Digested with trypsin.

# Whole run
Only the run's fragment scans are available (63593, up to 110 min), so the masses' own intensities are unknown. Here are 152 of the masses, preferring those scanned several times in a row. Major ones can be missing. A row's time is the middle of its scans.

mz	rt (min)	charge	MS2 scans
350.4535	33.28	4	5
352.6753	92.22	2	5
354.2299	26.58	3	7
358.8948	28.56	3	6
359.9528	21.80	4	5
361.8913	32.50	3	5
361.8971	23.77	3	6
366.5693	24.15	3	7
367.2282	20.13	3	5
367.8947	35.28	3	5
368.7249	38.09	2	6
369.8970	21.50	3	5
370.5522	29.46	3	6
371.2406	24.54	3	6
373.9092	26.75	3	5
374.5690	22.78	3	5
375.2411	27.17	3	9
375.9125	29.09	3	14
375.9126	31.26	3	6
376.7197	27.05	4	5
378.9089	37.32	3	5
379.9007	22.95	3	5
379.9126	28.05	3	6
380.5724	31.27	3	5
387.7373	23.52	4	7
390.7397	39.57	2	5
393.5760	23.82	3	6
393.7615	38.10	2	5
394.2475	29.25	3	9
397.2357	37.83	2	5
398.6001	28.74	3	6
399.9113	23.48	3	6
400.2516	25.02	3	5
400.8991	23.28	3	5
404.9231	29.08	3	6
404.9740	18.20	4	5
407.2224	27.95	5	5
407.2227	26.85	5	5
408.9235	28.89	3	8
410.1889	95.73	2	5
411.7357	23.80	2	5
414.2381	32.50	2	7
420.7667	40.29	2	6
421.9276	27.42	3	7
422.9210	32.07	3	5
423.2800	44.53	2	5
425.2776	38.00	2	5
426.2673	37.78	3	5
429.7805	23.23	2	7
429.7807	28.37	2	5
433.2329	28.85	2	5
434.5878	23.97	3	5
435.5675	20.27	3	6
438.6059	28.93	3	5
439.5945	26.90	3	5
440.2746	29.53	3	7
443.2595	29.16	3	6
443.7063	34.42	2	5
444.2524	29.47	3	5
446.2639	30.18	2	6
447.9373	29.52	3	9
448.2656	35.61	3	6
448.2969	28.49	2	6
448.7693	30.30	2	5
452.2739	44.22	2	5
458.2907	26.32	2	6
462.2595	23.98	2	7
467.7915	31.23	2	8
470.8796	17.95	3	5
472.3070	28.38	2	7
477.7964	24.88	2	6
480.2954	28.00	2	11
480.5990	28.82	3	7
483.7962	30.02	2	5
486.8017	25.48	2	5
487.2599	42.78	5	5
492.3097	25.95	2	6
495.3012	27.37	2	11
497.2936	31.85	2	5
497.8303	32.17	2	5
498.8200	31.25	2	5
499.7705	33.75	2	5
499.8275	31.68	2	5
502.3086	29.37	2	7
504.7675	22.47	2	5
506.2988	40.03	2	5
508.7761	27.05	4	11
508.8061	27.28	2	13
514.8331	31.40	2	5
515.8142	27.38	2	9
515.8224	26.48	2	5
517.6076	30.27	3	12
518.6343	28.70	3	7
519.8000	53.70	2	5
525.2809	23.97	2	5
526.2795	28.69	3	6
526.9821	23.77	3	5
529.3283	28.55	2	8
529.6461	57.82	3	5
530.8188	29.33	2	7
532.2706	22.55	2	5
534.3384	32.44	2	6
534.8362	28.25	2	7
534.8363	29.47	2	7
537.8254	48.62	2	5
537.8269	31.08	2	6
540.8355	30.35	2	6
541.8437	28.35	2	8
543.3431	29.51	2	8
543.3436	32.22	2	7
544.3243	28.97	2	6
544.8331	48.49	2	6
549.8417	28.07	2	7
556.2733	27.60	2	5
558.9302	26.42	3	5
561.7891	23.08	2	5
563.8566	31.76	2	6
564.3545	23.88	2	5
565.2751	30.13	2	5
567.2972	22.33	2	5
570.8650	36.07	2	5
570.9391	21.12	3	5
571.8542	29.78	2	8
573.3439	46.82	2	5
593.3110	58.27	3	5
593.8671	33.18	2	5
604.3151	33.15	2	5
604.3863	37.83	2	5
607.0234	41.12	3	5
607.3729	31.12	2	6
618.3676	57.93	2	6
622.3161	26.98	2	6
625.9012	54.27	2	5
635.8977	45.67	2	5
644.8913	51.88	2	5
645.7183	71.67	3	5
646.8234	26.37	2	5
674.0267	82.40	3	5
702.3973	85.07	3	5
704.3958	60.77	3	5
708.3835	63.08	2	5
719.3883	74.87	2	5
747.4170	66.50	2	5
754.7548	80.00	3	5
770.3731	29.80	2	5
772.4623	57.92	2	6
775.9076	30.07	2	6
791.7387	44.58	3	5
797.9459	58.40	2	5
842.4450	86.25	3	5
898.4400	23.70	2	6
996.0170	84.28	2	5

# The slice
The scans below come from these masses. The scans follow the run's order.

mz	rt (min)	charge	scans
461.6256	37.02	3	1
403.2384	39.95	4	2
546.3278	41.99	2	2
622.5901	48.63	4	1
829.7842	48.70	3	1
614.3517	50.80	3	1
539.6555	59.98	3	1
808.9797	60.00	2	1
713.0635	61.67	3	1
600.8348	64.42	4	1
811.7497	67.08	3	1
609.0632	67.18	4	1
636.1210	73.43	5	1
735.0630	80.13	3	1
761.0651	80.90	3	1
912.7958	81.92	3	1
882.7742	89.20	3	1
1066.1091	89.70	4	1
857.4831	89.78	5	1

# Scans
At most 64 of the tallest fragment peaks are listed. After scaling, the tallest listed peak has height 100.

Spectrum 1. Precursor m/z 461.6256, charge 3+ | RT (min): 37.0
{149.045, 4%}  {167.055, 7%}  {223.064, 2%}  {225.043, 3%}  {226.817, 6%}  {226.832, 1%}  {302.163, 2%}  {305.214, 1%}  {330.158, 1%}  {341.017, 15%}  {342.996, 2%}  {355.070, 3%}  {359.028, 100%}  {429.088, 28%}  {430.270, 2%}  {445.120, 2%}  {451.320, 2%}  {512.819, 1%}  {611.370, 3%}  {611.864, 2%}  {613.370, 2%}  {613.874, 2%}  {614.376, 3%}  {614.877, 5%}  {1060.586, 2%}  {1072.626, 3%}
Plausible peptides:
  [TMTpro]-TADK[TMTpro]IAR, outside chance, 30%
Peak annotations: 305.21 [cleaved tag] | 512.82 [b4^2+]

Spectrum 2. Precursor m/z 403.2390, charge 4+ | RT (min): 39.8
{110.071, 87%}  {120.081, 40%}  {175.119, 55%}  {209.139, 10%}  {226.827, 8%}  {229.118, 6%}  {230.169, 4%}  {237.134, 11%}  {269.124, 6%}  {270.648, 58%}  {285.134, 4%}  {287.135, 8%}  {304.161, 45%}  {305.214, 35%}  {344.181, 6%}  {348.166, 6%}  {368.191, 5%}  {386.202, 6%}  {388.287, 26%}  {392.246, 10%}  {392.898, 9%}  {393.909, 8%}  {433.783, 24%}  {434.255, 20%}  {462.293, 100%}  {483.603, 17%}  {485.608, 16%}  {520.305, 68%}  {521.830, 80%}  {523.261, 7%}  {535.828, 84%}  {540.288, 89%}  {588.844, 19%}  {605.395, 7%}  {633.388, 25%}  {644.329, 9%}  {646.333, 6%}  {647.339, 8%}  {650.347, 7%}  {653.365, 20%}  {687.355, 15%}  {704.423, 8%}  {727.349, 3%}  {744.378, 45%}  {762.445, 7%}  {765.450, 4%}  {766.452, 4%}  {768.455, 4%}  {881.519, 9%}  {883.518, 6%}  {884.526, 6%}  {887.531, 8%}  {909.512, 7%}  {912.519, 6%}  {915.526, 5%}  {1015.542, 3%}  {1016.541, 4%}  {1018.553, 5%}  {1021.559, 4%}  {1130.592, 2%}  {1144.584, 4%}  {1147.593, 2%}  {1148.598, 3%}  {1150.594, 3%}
Plausible peptides:
  [TMTpro]-EK[TMTpro]GFHVER, secure, 99%
Peak annotations: 110.07 [immonium H] | 120.08 [immonium F] | 175.12 [y1] | 209.14 [int. HV-CO] | 229.12 [int. VE] | 237.13 [int. HV] | 270.65 [y4^2+] | 285.13 [int. FH] | 287.14 [y2-NH3] | 304.16 [y2] | 305.21 [cleaved tag] | 344.18 [y5^2+] | 386.20 [y3-NH3] | 392.90 [y7^3+] | 433.78 [b2^2+] | 434.26 [b1] | 462.29 [b3^2+] | 523.26 [y4-NH3] | 535.83 [b4^2+] | 540.29 [y4] | 588.84 [y7^2+] | 687.36 [y5] | 727.35 [y6-NH3] | 744.38 [y6]

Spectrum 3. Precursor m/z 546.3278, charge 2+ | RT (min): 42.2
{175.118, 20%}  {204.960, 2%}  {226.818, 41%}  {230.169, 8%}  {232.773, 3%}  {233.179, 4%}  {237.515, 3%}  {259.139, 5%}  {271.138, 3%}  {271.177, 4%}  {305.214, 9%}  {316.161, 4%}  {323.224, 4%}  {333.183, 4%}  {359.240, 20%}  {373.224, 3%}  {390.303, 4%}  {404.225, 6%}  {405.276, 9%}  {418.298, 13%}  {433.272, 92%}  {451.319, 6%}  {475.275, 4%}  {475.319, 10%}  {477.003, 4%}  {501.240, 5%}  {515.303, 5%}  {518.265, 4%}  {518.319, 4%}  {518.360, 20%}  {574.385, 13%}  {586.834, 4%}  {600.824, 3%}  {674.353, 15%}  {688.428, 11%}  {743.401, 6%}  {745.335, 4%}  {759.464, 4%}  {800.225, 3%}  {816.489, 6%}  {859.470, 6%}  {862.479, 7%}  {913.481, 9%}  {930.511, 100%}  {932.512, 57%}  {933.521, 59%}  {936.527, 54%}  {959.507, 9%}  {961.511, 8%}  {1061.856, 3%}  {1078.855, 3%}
Plausible peptides:
  [TMTpro]-LGVNAGTR, secure, 99%
Peak annotations: 175.12 [y1] | 259.14 [y2-NH3] | 305.21 [cleaved tag] | 316.16 [y3-NH3] | 333.18 [y3] | 390.30 [a1] | 404.23 [y4] | 418.30 [b1] | 475.32 [b2] | 501.24 [y5-NH3] | 518.27 [y5] | 574.39 [b3] | 674.35 [y7] | 688.43 [b4] | 759.46 [b5] | 816.49 [b6]

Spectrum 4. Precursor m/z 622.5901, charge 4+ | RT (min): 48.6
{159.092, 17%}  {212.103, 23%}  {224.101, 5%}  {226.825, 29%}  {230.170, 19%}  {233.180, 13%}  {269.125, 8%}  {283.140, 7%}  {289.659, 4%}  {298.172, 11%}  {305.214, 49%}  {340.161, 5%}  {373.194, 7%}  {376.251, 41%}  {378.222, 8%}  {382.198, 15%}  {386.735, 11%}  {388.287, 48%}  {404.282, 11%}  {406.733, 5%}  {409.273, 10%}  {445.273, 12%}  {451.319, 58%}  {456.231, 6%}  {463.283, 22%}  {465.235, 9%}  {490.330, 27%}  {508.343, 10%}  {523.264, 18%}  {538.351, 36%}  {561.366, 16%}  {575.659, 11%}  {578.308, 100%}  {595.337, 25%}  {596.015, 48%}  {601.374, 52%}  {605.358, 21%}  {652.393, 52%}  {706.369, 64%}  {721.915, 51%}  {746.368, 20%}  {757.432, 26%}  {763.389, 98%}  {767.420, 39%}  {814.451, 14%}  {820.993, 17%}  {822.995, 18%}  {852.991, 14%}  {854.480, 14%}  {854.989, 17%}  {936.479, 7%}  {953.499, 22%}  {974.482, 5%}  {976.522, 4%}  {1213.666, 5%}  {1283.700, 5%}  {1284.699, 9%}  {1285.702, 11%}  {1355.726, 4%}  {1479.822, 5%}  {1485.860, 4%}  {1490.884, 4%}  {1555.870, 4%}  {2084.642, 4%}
Plausible peptides:
  [TMTpro]-ASDQGPNAGK[TMTpro]WDNSK[TMTpro], secure, 99%
Peak annotations: 159.09 [immonium W] | 212.10 [int. PN] | 269.13 [int. GPN] | 283.14 [int. QGP] | 305.21 [cleaved tag] | 340.16 [int. GPNA] | 376.25 [b1] | 445.27 [b2-H2O] | 451.32 [y1] | 463.28 [b2] | 490.33 [int. GK[TMTpro]] | 538.35 [y2] | 561.37 [int. AGK[TMTpro]] | 575.66 [y10^3+] | 578.31 [b3] | 652.39 [y3] | 706.37 [b4] | 721.92 [y7^2+] | 746.37 [b5-NH3] | 757.43 [y8^2+] | 763.39 [b5] | 767.42 [y4] | 814.45 [y9^2+] | 936.48 [y5-NH3] | 953.50 [y5] | 974.48 [b7]

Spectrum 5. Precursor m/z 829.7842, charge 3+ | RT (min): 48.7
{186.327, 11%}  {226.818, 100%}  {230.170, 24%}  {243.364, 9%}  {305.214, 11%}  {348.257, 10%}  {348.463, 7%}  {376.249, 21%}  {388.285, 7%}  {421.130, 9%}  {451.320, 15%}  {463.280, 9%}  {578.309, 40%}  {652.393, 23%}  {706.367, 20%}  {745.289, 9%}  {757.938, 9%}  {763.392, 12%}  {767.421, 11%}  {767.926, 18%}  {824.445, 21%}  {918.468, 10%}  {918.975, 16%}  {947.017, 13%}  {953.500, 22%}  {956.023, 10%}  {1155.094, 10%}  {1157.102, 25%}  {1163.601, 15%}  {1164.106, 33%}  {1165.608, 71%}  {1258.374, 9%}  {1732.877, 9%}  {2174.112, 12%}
Same neutral mass as scan 4, in a different charge state and at about the same time. The peaks in common include that scan's b2, b3, b4, b5, y1, y3, y4 and y5.
Plausible peptides:
  [TMTpro]-ASDQGPNAGK[TMTpro]WDNSK[TMTpro], secure, 99%
Peak annotations: 305.21 [cleaved tag] | 348.26 [a1] | 376.25 [b1] | 451.32 [y1] | 463.28 [b2] | 578.31 [b3] | 652.39 [y3] | 706.37 [b4] | 763.39 [b5] | 767.42 [y4] | 767.93 [b10^2+] | 918.47 [b12^2+] | 918.98 [b12^2+ M+1] | 947.02 [y12-NH3^2+] | 953.50 [y5]

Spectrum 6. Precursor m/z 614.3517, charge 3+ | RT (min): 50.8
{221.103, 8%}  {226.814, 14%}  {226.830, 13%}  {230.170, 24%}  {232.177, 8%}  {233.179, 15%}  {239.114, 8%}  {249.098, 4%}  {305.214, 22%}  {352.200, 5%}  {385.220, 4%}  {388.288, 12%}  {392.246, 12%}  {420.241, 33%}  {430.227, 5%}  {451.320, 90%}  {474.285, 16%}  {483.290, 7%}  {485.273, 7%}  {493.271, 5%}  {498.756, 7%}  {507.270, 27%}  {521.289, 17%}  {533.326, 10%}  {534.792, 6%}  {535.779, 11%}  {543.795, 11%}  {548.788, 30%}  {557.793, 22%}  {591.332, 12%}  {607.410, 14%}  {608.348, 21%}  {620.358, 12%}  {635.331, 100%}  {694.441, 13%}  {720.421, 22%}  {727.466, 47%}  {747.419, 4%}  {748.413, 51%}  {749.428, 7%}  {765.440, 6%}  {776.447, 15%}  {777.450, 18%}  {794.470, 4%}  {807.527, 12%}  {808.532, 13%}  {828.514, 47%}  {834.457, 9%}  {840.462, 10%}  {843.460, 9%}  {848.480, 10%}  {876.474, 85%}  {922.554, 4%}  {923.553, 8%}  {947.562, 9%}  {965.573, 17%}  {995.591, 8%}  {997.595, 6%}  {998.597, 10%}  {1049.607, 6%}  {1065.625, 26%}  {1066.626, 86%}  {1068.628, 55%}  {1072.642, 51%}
Plausible peptides:
  [TMTpro]-SENIQHTLYK[TMTpro], secure, 99%
Peak annotations: 221.10 [int. HT-H2O] | 239.11 [int. HT] | 305.21 [cleaved tag] | 352.20 [int. HTL] | 392.25 [b1] | 451.32 [y1] | 474.29 [y5-H2O^2+] | 483.29 [y5^2+] | 498.76 [b6-NH3^2+] | 507.27 [b6^2+] | 521.29 [b2] | 548.79 [b7-H2O^2+] | 557.79 [b7^2+] | 608.35 [prec-H2O^3+] | 635.33 [b3] | 720.42 [a4] | 727.47 [y3] | 748.41 [b4] | 828.51 [y4] | 848.48 [a5] | 876.47 [b5] | 947.56 [y5-H2O] | 965.57 [y5]

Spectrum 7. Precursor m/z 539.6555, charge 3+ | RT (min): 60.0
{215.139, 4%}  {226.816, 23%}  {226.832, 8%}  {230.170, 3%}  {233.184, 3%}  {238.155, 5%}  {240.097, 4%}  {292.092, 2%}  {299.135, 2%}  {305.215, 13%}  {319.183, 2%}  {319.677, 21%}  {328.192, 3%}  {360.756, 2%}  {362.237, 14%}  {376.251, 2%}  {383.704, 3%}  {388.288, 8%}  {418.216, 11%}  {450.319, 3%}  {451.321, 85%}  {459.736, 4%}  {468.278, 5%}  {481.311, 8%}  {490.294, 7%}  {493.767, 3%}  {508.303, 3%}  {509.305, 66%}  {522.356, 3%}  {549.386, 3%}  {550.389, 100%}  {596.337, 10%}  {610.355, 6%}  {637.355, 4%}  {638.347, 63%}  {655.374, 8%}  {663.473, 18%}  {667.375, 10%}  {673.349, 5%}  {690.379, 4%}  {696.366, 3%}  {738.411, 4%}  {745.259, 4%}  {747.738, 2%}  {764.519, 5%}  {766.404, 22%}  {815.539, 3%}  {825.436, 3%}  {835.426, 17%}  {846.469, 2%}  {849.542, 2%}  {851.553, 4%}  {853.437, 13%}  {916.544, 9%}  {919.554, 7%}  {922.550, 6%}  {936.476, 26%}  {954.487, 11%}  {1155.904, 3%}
Plausible peptides:
  [TMTpro]-GFEQSTIVK[TMTpro], secure, 99%
Peak annotations: 215.14 [int. TI] | 305.22 [cleaved tag] | 362.24 [b1] | 451.32 [y1] | 481.31 [a2] | 509.31 [b2] | 550.39 [y2] | 610.36 [a3] | 638.35 [b3] | 663.47 [y3] | 738.41 [a4] | 764.52 [y4] | 766.40 [b4] | 835.43 [b5-H2O] | 851.55 [y5] | 853.44 [b5] | 936.48 [b6-H2O] | 954.49 [b6]

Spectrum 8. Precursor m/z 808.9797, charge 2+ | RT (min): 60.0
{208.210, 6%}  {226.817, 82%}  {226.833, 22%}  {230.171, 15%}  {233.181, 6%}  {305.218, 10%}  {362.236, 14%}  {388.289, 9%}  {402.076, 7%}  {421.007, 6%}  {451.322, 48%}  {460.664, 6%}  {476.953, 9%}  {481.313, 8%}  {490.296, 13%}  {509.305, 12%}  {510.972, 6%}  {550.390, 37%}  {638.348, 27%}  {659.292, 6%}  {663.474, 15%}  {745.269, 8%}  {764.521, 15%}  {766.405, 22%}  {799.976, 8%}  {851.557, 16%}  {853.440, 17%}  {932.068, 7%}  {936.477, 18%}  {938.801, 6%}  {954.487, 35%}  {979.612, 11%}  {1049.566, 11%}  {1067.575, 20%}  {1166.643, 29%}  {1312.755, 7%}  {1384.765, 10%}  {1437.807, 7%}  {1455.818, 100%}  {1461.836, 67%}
The same neutral mass as scan 7, at another charge and at about the same time. The peaks in common include scan 7's b4, b5, b6, y1, y2, y3, y4 and y5.
Plausible peptides:
  [TMTpro]-GFEQSTIVK[TMTpro], secure, 99%
Peak annotations: 305.22 [cleaved tag] | 362.24 [b1] | 451.32 [y1] | 481.31 [a2] | 509.31 [b2] | 550.39 [y2] | 638.35 [b3] | 663.47 [y3] | 764.52 [y4] | 766.41 [b4] | 799.98 [prec-H2O^2+] | 851.56 [y5] | 853.44 [b5] | 936.48 [b6-H2O] | 954.49 [b6] | 979.61 [y6] | 1049.57 [b7-H2O] | 1067.58 [b7] | 1166.64 [b8]

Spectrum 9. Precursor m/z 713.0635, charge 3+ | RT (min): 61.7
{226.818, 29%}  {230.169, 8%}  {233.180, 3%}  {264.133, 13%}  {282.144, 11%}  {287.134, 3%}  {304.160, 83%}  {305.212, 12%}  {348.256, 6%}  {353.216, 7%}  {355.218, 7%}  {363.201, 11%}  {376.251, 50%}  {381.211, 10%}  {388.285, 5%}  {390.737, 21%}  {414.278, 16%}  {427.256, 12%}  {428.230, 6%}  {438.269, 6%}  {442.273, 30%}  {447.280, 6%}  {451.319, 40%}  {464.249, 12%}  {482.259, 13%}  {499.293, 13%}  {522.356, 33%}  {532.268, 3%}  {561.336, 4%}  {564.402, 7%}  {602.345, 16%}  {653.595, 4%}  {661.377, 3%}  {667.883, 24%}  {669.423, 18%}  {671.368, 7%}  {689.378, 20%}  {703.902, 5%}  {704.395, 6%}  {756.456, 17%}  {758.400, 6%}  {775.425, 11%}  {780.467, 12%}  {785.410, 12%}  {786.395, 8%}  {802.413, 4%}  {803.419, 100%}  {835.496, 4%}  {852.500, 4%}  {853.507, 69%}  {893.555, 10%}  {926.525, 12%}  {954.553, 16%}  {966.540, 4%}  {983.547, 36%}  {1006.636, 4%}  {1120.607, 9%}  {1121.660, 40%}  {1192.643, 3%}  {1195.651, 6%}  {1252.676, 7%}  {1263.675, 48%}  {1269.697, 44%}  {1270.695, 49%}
Plausible peptides:
  [TMTpro]-APESNPPSVTPSFAK[TMTpro], secure, 99%
Peak annotations: 264.13 [int. PPS-H2O] | 282.14 [int. PPS] | 305.21 [cleaved tag] | 348.26 [a1] | 376.25 [b1] | 381.21 [int. PPSV] | 427.26 [y5^2+] | 451.32 [y1] | 482.26 [int. PPSVT] | 522.36 [y2] | 602.35 [b3] | 661.38 [a4] | 667.88 [y10^2+] | 669.42 [y3] | 671.37 [b4-H2O] | 689.38 [b4] | 756.46 [y4] | 775.43 [a5] | 785.41 [b5-H2O] | 786.40 [b5-NH3] | 803.42 [b5] | 835.50 [y5-H2O] | 853.51 [y5] | 954.55 [y6]

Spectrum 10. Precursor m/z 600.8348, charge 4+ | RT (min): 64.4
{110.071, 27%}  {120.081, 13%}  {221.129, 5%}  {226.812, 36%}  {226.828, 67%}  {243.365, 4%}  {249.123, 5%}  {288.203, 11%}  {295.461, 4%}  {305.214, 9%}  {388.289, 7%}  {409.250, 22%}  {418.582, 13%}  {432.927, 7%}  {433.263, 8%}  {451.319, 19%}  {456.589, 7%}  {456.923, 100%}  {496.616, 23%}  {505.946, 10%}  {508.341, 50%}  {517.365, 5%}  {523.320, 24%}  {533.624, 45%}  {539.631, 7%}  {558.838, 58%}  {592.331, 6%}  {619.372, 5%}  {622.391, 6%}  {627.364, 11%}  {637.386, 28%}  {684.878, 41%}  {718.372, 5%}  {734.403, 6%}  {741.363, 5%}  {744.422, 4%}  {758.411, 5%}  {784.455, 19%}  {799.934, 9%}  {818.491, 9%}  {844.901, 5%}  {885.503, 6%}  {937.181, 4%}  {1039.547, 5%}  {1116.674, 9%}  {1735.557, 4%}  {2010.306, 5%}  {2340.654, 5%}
Plausible peptides:
  [TMTpro]-IRQTIEAHDFTFEGK[TMTpro], secure, 99%
Peak annotations: 110.07 [immonium H] | 120.08 [immonium F] | 221.13 [int. FT-CO] | 249.12 [int. FT] | 305.21 [cleaved tag] | 418.58 [b8^3+] | 451.32 [y1] | 456.92 [b9^3+] | 505.95 [b10^3+] | 508.34 [y2] | 523.32 [b6^2+] | 539.63 [b11^3+] | 558.84 [b7^2+] | 619.37 [y3-H2O] | 627.36 [b8^2+] | 637.39 [y3] | 684.88 [b9^2+] | 758.41 [b10^2+] | 784.46 [y4] | 799.93 [b11-H2O^2+] | 885.50 [y5] | 1116.67 [b7]

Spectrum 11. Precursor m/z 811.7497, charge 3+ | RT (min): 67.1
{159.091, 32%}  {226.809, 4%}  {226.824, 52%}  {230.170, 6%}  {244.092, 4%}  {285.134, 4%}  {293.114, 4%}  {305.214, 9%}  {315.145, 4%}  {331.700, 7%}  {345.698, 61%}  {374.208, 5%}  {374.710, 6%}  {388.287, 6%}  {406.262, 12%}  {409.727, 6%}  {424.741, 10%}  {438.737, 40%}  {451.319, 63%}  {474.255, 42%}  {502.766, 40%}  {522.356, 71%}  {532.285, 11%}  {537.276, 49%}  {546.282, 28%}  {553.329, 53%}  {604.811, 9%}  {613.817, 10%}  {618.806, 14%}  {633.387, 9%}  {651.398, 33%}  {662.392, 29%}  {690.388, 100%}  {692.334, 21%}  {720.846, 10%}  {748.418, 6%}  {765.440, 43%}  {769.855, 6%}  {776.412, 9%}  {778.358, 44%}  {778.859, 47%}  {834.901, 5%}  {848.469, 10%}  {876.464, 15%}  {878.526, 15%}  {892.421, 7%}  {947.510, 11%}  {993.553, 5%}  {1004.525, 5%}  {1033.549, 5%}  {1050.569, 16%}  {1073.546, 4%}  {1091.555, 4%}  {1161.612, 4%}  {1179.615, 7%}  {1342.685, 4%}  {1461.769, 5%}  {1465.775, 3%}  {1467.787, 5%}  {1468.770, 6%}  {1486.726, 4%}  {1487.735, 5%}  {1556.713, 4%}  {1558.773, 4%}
Plausible peptides:
  [TMTpro]-TFHWAGSYEGDLNEAK[TMTpro], secure, 99%
Peak annotations: 159.09 [immonium W] | 244.09 [int. NE] | 285.13 [int. FH] | 293.11 [int. YE] | 305.21 [cleaved tag] | 315.15 [int. WAG] | 345.70 [b3^2+] | 374.71 [y4-NH3^2+] | 406.26 [b1] | 438.74 [b4^2+] | 451.32 [y1] | 474.26 [b5^2+] | 502.77 [b6^2+] | 522.36 [y2] | 537.28 [b7-H2O^2+] | 546.28 [b7^2+] | 553.33 [b2] | 618.81 [b8-H2O^2+] | 633.39 [y3-H2O] | 651.40 [y3] | 662.39 [a3] | 690.39 [b3] | 692.33 [b9^2+] | 720.85 [b10^2+] | 748.42 [y4-NH3] | 765.44 [y4] | 778.36 [b11^2+] | 778.86 [b11^2+ M+1] | 834.90 [b12^2+] | 848.47 [a4] | 876.46 [b4] | 878.53 [y5] | 947.51 [b5] | 993.55 [y6] | 1004.53 [b6] | 1033.55 [y7-NH3] | 1050.57 [y7] | 1073.55 [b7-H2O] | 1091.56 [b7] | 1161.61 [y8-H2O] | 1179.62 [y8] | 1342.69 [y9] | 1486.73 [y11] | 1487.74 [y11 M+1]

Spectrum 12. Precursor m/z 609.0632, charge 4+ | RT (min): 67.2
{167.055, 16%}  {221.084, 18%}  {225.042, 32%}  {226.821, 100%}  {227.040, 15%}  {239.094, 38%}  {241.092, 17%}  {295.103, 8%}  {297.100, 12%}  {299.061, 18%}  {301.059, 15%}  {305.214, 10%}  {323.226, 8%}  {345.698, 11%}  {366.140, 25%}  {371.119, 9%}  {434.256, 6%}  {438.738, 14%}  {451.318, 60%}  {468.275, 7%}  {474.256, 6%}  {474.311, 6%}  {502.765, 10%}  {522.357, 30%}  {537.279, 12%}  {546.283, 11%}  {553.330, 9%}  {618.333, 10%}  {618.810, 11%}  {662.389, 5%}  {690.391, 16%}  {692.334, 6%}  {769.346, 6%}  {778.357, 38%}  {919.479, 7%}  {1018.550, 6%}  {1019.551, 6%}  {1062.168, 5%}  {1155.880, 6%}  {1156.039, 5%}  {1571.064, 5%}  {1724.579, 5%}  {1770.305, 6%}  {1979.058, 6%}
Same neutral mass as scan 11, at another charge and at about the same time. Recurring here: scan 11's b4^2+, b5^2+, b6^2+, b7^2+, b9^2+, b11^2+, y1 and y2.
Plausible peptides:
  [TMTpro]-TFHWAGSYEGDLNEAK[TMTpro], secure, 99%
Peak annotations: 305.21 [cleaved tag] | 345.70 [b3^2+] | 438.74 [b4^2+] | 451.32 [y1] | 474.26 [b5^2+] | 502.77 [b6^2+] | 522.36 [y2] | 537.28 [b7-H2O^2+] | 546.28 [b7^2+] | 553.33 [b2] | 618.81 [b8-H2O^2+] | 662.39 [a3] | 690.39 [b3] | 692.33 [b9^2+] | 778.36 [b11^2+]

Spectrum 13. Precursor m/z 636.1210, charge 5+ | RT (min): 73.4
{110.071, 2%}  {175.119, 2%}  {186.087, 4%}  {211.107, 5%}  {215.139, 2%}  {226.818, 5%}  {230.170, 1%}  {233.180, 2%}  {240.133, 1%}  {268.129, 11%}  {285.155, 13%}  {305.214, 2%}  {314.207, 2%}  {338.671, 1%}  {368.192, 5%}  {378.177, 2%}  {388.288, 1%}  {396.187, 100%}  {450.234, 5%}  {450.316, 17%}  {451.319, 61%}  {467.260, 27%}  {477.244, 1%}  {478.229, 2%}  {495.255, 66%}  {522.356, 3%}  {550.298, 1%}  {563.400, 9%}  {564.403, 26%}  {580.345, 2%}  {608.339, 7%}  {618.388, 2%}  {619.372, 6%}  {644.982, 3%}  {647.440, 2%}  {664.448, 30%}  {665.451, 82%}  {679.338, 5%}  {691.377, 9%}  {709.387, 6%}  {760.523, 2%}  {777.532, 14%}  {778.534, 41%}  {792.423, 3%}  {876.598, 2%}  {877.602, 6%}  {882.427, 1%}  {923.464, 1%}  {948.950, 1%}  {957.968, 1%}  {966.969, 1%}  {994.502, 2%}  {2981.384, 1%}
Plausible peptides:
  [TMTpro]-MNELMALHTGQSLEQIERDTERDR, probable, 90%
Peak annotations: 110.07 [immonium H] | 175.12 [y1] | 305.21 [cleaved tag] | 338.67 [y5^2+] | 396.19 [y6^2+] | 550.30 [b2] | 644.98 [y16^3+] | 679.34 [b3] | 792.42 [b4] | 923.46 [b5] | 957.97 [y16-H2O^2+] | 966.97 [y16^2+] | 994.50 [b6]

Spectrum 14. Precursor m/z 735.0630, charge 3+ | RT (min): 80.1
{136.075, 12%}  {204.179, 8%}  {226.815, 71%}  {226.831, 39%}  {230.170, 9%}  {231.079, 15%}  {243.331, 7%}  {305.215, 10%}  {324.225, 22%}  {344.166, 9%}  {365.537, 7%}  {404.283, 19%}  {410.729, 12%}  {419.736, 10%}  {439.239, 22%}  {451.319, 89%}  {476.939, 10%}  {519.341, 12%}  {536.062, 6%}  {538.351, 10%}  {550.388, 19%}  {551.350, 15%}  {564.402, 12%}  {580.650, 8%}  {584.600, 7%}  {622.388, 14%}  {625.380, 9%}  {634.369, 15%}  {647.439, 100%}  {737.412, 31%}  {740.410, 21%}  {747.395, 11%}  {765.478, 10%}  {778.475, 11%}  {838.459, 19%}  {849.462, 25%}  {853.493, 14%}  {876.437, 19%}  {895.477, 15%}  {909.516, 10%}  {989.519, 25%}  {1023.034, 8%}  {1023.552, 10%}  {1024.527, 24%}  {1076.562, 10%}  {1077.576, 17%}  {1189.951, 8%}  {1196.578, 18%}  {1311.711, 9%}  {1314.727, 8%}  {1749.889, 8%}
Plausible peptides:
  [TMTpro]-VFADTGENGVMMPVK[TMTpro], secure, 99%
Peak annotations: 305.22 [cleaved tag] | 324.23 [y3^2+] | 404.28 [b1] | 451.32 [y1] | 550.39 [y2] | 551.35 [b2] | 622.39 [b3] | 647.44 [y3] | 737.41 [b4] | 778.48 [y4] | 838.46 [b5] | 895.48 [b6] | 909.52 [y5] | 1024.53 [b7]

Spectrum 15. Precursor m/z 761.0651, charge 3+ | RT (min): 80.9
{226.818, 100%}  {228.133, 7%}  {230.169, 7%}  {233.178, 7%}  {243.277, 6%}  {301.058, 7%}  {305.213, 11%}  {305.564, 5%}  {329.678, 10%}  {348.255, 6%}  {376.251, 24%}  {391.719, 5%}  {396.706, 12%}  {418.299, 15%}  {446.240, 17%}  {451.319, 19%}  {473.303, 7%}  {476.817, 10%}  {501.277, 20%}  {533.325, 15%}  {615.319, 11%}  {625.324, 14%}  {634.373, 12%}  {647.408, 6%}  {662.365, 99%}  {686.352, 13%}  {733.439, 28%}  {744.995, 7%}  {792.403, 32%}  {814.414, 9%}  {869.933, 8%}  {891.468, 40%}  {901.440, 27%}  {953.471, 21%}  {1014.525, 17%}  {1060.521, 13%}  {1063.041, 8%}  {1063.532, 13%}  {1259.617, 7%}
Plausible peptides:
  [TMTpro]-AASEEVINM[Oxidation]LSQANPQTR with an M+2 precursor, probable, 90%
Peak annotations: 305.21 [cleaved tag] | 348.26 [a1] | 376.25 [b1] | 501.28 [y4] | 615.32 [y5] | 686.35 [y6] | 792.40 [b5] | 814.41 [y7] | 891.47 [b6] | 901.44 [y8] | 1014.53 [y9]

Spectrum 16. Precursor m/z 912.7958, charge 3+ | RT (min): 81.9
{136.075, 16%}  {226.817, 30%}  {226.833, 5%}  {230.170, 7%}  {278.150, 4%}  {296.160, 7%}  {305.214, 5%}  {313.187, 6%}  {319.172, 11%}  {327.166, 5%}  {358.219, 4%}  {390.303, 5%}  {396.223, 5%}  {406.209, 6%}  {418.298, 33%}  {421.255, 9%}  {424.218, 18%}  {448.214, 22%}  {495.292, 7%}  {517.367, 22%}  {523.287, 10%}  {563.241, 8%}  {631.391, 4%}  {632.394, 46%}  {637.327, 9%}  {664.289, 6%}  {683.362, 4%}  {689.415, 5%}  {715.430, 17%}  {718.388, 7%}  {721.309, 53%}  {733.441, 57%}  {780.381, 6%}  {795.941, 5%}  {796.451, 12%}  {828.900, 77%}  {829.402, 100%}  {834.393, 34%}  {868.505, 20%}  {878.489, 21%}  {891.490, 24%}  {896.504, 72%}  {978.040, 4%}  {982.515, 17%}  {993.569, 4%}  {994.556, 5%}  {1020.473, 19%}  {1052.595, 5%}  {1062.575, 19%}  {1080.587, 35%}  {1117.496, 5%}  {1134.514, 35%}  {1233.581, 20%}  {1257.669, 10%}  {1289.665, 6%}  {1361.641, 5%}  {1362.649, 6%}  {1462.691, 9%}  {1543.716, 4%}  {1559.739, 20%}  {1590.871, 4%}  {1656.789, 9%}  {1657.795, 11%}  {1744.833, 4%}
Plausible peptides:
  [TMTpro]-LVDTYPSPPTQVNWLGTDESGR, secure, 99%
Peak annotations: 136.08 [immonium Y] | 278.15 [int. PPT-H2O] | 296.16 [int. PPT] | 305.21 [cleaved tag] | 319.17 [y3] | 327.17 [int. PTQ] | 390.30 [a1] | 418.30 [b1] | 424.22 [int. PPTQ] | 448.21 [y4] | 517.37 [b2] | 523.29 [int. PPTQV] | 563.24 [y5] | 632.39 [b3] | 637.33 [int. PPTQVN] | 664.29 [y6] | 715.43 [b4-H2O] | 721.31 [y7] | 733.44 [b4] | 780.38 [y14^2+] | 828.90 [y15^2+] | 829.40 [y15^2+ M+1] | 834.39 [y8] | 868.51 [a5] | 878.49 [b5-H2O] | 896.50 [b5] | 1020.47 [y9] | 1052.60 [a7] | 1062.58 [b7-H2O] | 1080.59 [b7] | 1117.50 [y10-NH3] | 1134.51 [y10] | 1233.58 [y11] | 1361.64 [y12] | 1362.65 [y12 M+1] | 1462.69 [y13] | 1559.74 [y14] | 1656.79 [y15] | 1657.80 [y15 M+1]

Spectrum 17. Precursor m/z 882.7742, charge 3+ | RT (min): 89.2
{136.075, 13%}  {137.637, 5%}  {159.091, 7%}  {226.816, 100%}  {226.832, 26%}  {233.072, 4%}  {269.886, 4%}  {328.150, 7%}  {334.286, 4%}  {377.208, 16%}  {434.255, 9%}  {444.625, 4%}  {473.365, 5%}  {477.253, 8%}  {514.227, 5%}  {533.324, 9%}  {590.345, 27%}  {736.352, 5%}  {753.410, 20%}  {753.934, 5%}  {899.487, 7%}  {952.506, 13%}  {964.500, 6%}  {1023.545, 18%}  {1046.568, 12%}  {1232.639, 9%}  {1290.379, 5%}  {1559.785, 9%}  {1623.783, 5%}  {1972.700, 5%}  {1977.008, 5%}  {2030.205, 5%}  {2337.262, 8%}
Plausible peptides:
  [TMTpro]-EVGYQAAPTEWFQVLM[Oxidation]TAER, probable, 90%
Peak annotations: 136.08 [immonium Y] | 159.09 [immonium W] | 328.15 [int. PTE] | 434.26 [b1] | 514.23 [int. PTEW] | 533.32 [b2] | 590.35 [b3] | 753.41 [b4] | 899.49 [y8-CH4SO] | 952.51 [b6] | 1023.55 [b7] | 1046.57 [y9-CH4SO] | 1232.64 [y10-CH4SO] | 1559.79 [y13-CH4SO] | 1623.78 [y13]

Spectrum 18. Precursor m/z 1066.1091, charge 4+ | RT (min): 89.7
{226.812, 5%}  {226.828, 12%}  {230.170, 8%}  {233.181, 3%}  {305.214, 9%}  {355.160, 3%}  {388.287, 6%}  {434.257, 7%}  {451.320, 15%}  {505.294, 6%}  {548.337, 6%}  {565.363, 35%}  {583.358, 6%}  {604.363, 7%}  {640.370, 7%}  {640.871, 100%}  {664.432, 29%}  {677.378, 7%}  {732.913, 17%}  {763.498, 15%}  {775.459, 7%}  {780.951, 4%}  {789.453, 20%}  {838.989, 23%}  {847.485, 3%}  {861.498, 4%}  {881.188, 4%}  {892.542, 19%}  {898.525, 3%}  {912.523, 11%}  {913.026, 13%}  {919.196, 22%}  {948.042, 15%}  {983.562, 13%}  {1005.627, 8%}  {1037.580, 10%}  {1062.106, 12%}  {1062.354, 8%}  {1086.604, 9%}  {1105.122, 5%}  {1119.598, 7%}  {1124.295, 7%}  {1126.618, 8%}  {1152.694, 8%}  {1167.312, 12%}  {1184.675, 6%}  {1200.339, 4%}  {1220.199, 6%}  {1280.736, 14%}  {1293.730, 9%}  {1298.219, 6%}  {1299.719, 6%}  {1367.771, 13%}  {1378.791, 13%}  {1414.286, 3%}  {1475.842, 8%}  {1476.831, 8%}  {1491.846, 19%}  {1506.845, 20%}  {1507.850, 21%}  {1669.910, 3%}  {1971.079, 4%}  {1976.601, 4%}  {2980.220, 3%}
Plausible peptides:
  [TMTpro]-EAVEK[TMTpro]DPSIVFAAIEK[TMTpro]DPEQFIEVVNK[TMTpro], favoured, 65%
  [TMTpro]-EAVEK[TMTpro]DPSIVFAAIEK[TMTpro]DPQEFIEVVNK[TMTpro], outside chance, 30%
The peaks leave doubt about the order of one residue pair.
Peak annotations, assuming the first: 305.21 [cleaved tag] | 355.16 [int. PEQ] | 434.26 [b1] | 451.32 [y1] | 505.29 [b2] | 548.34 [y2-NH3] | 565.36 [y2] | 583.36 [b5^2+] | 604.36 [b3] | 640.87 [b6^2+] | 664.43 [y3] | 677.38 [int. EK[TMTpro]D] | 732.91 [b8^2+] | 763.50 [y4] | 789.45 [b9^2+] | 838.99 [b10^2+] | 892.54 [y5] | 912.52 [b11^2+] | 913.03 [b11^2+ M+1] | 919.20 [b17^3+] | 948.04 [b12^2+] | 983.56 [b13^2+] | 1005.63 [y6] | 1152.69 [y7] | 1280.74 [b6] | 1506.85 [y10] | 1507.85 [y10 M+1]

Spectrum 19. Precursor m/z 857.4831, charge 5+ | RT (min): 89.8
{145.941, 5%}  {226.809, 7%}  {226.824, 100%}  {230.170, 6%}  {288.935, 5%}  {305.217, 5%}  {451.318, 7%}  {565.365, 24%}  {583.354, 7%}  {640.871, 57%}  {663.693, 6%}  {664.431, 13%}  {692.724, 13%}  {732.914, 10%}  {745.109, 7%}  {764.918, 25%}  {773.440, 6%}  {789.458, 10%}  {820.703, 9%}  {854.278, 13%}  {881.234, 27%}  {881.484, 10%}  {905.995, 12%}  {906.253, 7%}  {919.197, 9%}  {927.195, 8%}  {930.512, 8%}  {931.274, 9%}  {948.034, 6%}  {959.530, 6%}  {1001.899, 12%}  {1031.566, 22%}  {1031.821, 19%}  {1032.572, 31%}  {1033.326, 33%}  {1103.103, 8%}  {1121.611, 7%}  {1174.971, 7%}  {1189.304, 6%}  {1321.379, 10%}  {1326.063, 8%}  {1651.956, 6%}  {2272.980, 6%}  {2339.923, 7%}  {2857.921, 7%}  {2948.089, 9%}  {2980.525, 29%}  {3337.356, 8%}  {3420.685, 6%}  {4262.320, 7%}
Plausible peptides:
  [TMTpro]-EAVEK[TMTpro]DPSIVFAAIEK[TMTpro]DPEQFIEVVNK[TMTpro] plus a sodium ion in place of a proton (+21.982 Da), site not determined, probable, 90%
Peak annotations: 305.22 [cleaved tag] | 451.32 [y1] | 565.37 [y2] | 583.35 [b5^2+] | 640.87 [b6^2+] | 664.43 [y3] | 692.72 [y12^3+] | 732.91 [b8^2+] | 764.92 [y10^2+] | 773.44 [y14^3+] | 789.46 [b9^2+] | 919.20 [b17^3+] | 948.03 [b12^2+] | 1001.90 [b19^3+] | 1103.10 [y13^2+]

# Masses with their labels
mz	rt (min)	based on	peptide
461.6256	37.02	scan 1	[TMTpro]-TADK[TMTpro]IAR (only a guess)
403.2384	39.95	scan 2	[TMTpro]-EK[TMTpro]GFHVER
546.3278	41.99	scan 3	[TMTpro]-LGVNAGTR
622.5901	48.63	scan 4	[TMTpro]-ASDQGPNAGK[TMTpro]WDNSK[TMTpro]
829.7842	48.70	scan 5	[TMTpro]-ASDQGPNAGK[TMTpro]WDNSK[TMTpro]
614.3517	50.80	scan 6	[TMTpro]-SENIQHTLYK[TMTpro]
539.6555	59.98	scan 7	[TMTpro]-GFEQSTIVK[TMTpro]
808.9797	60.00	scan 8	[TMTpro]-GFEQSTIVK[TMTpro]
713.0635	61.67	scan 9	[TMTpro]-APESNPPSVTPSFAK[TMTpro]
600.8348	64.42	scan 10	[TMTpro]-IRQTIEAHDFTFEGK[TMTpro]
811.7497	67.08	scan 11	[TMTpro]-TFHWAGSYEGDLNEAK[TMTpro]
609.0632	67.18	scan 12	[TMTpro]-TFHWAGSYEGDLNEAK[TMTpro]
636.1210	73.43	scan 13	[TMTpro]-MNELMALHTGQSLEQIERDTERDR
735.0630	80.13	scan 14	[TMTpro]-VFADTGENGVMMPVK[TMTpro]
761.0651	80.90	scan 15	[TMTpro]-AASEEVINM[Oxidation]LSQANPQTR with an M+2 precursor
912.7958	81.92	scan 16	[TMTpro]-LVDTYPSPPTQVNWLGTDESGR
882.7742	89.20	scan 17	[TMTpro]-EVGYQAAPTEWFQVLM[Oxidation]TAER
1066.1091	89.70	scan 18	[TMTpro]-EAVEK[TMTpro]DPSIVFAAIEK[TMTpro]DPEQFIEVVNK[TMTpro] (uncertain)
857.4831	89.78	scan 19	[TMTpro]-EAVEK[TMTpro]DPSIVFAAIEK[TMTpro]DPEQFIEVVNK[TMTpro] and a sodium ion in place of a proton (+21.982 Da), position not fixed by the fragments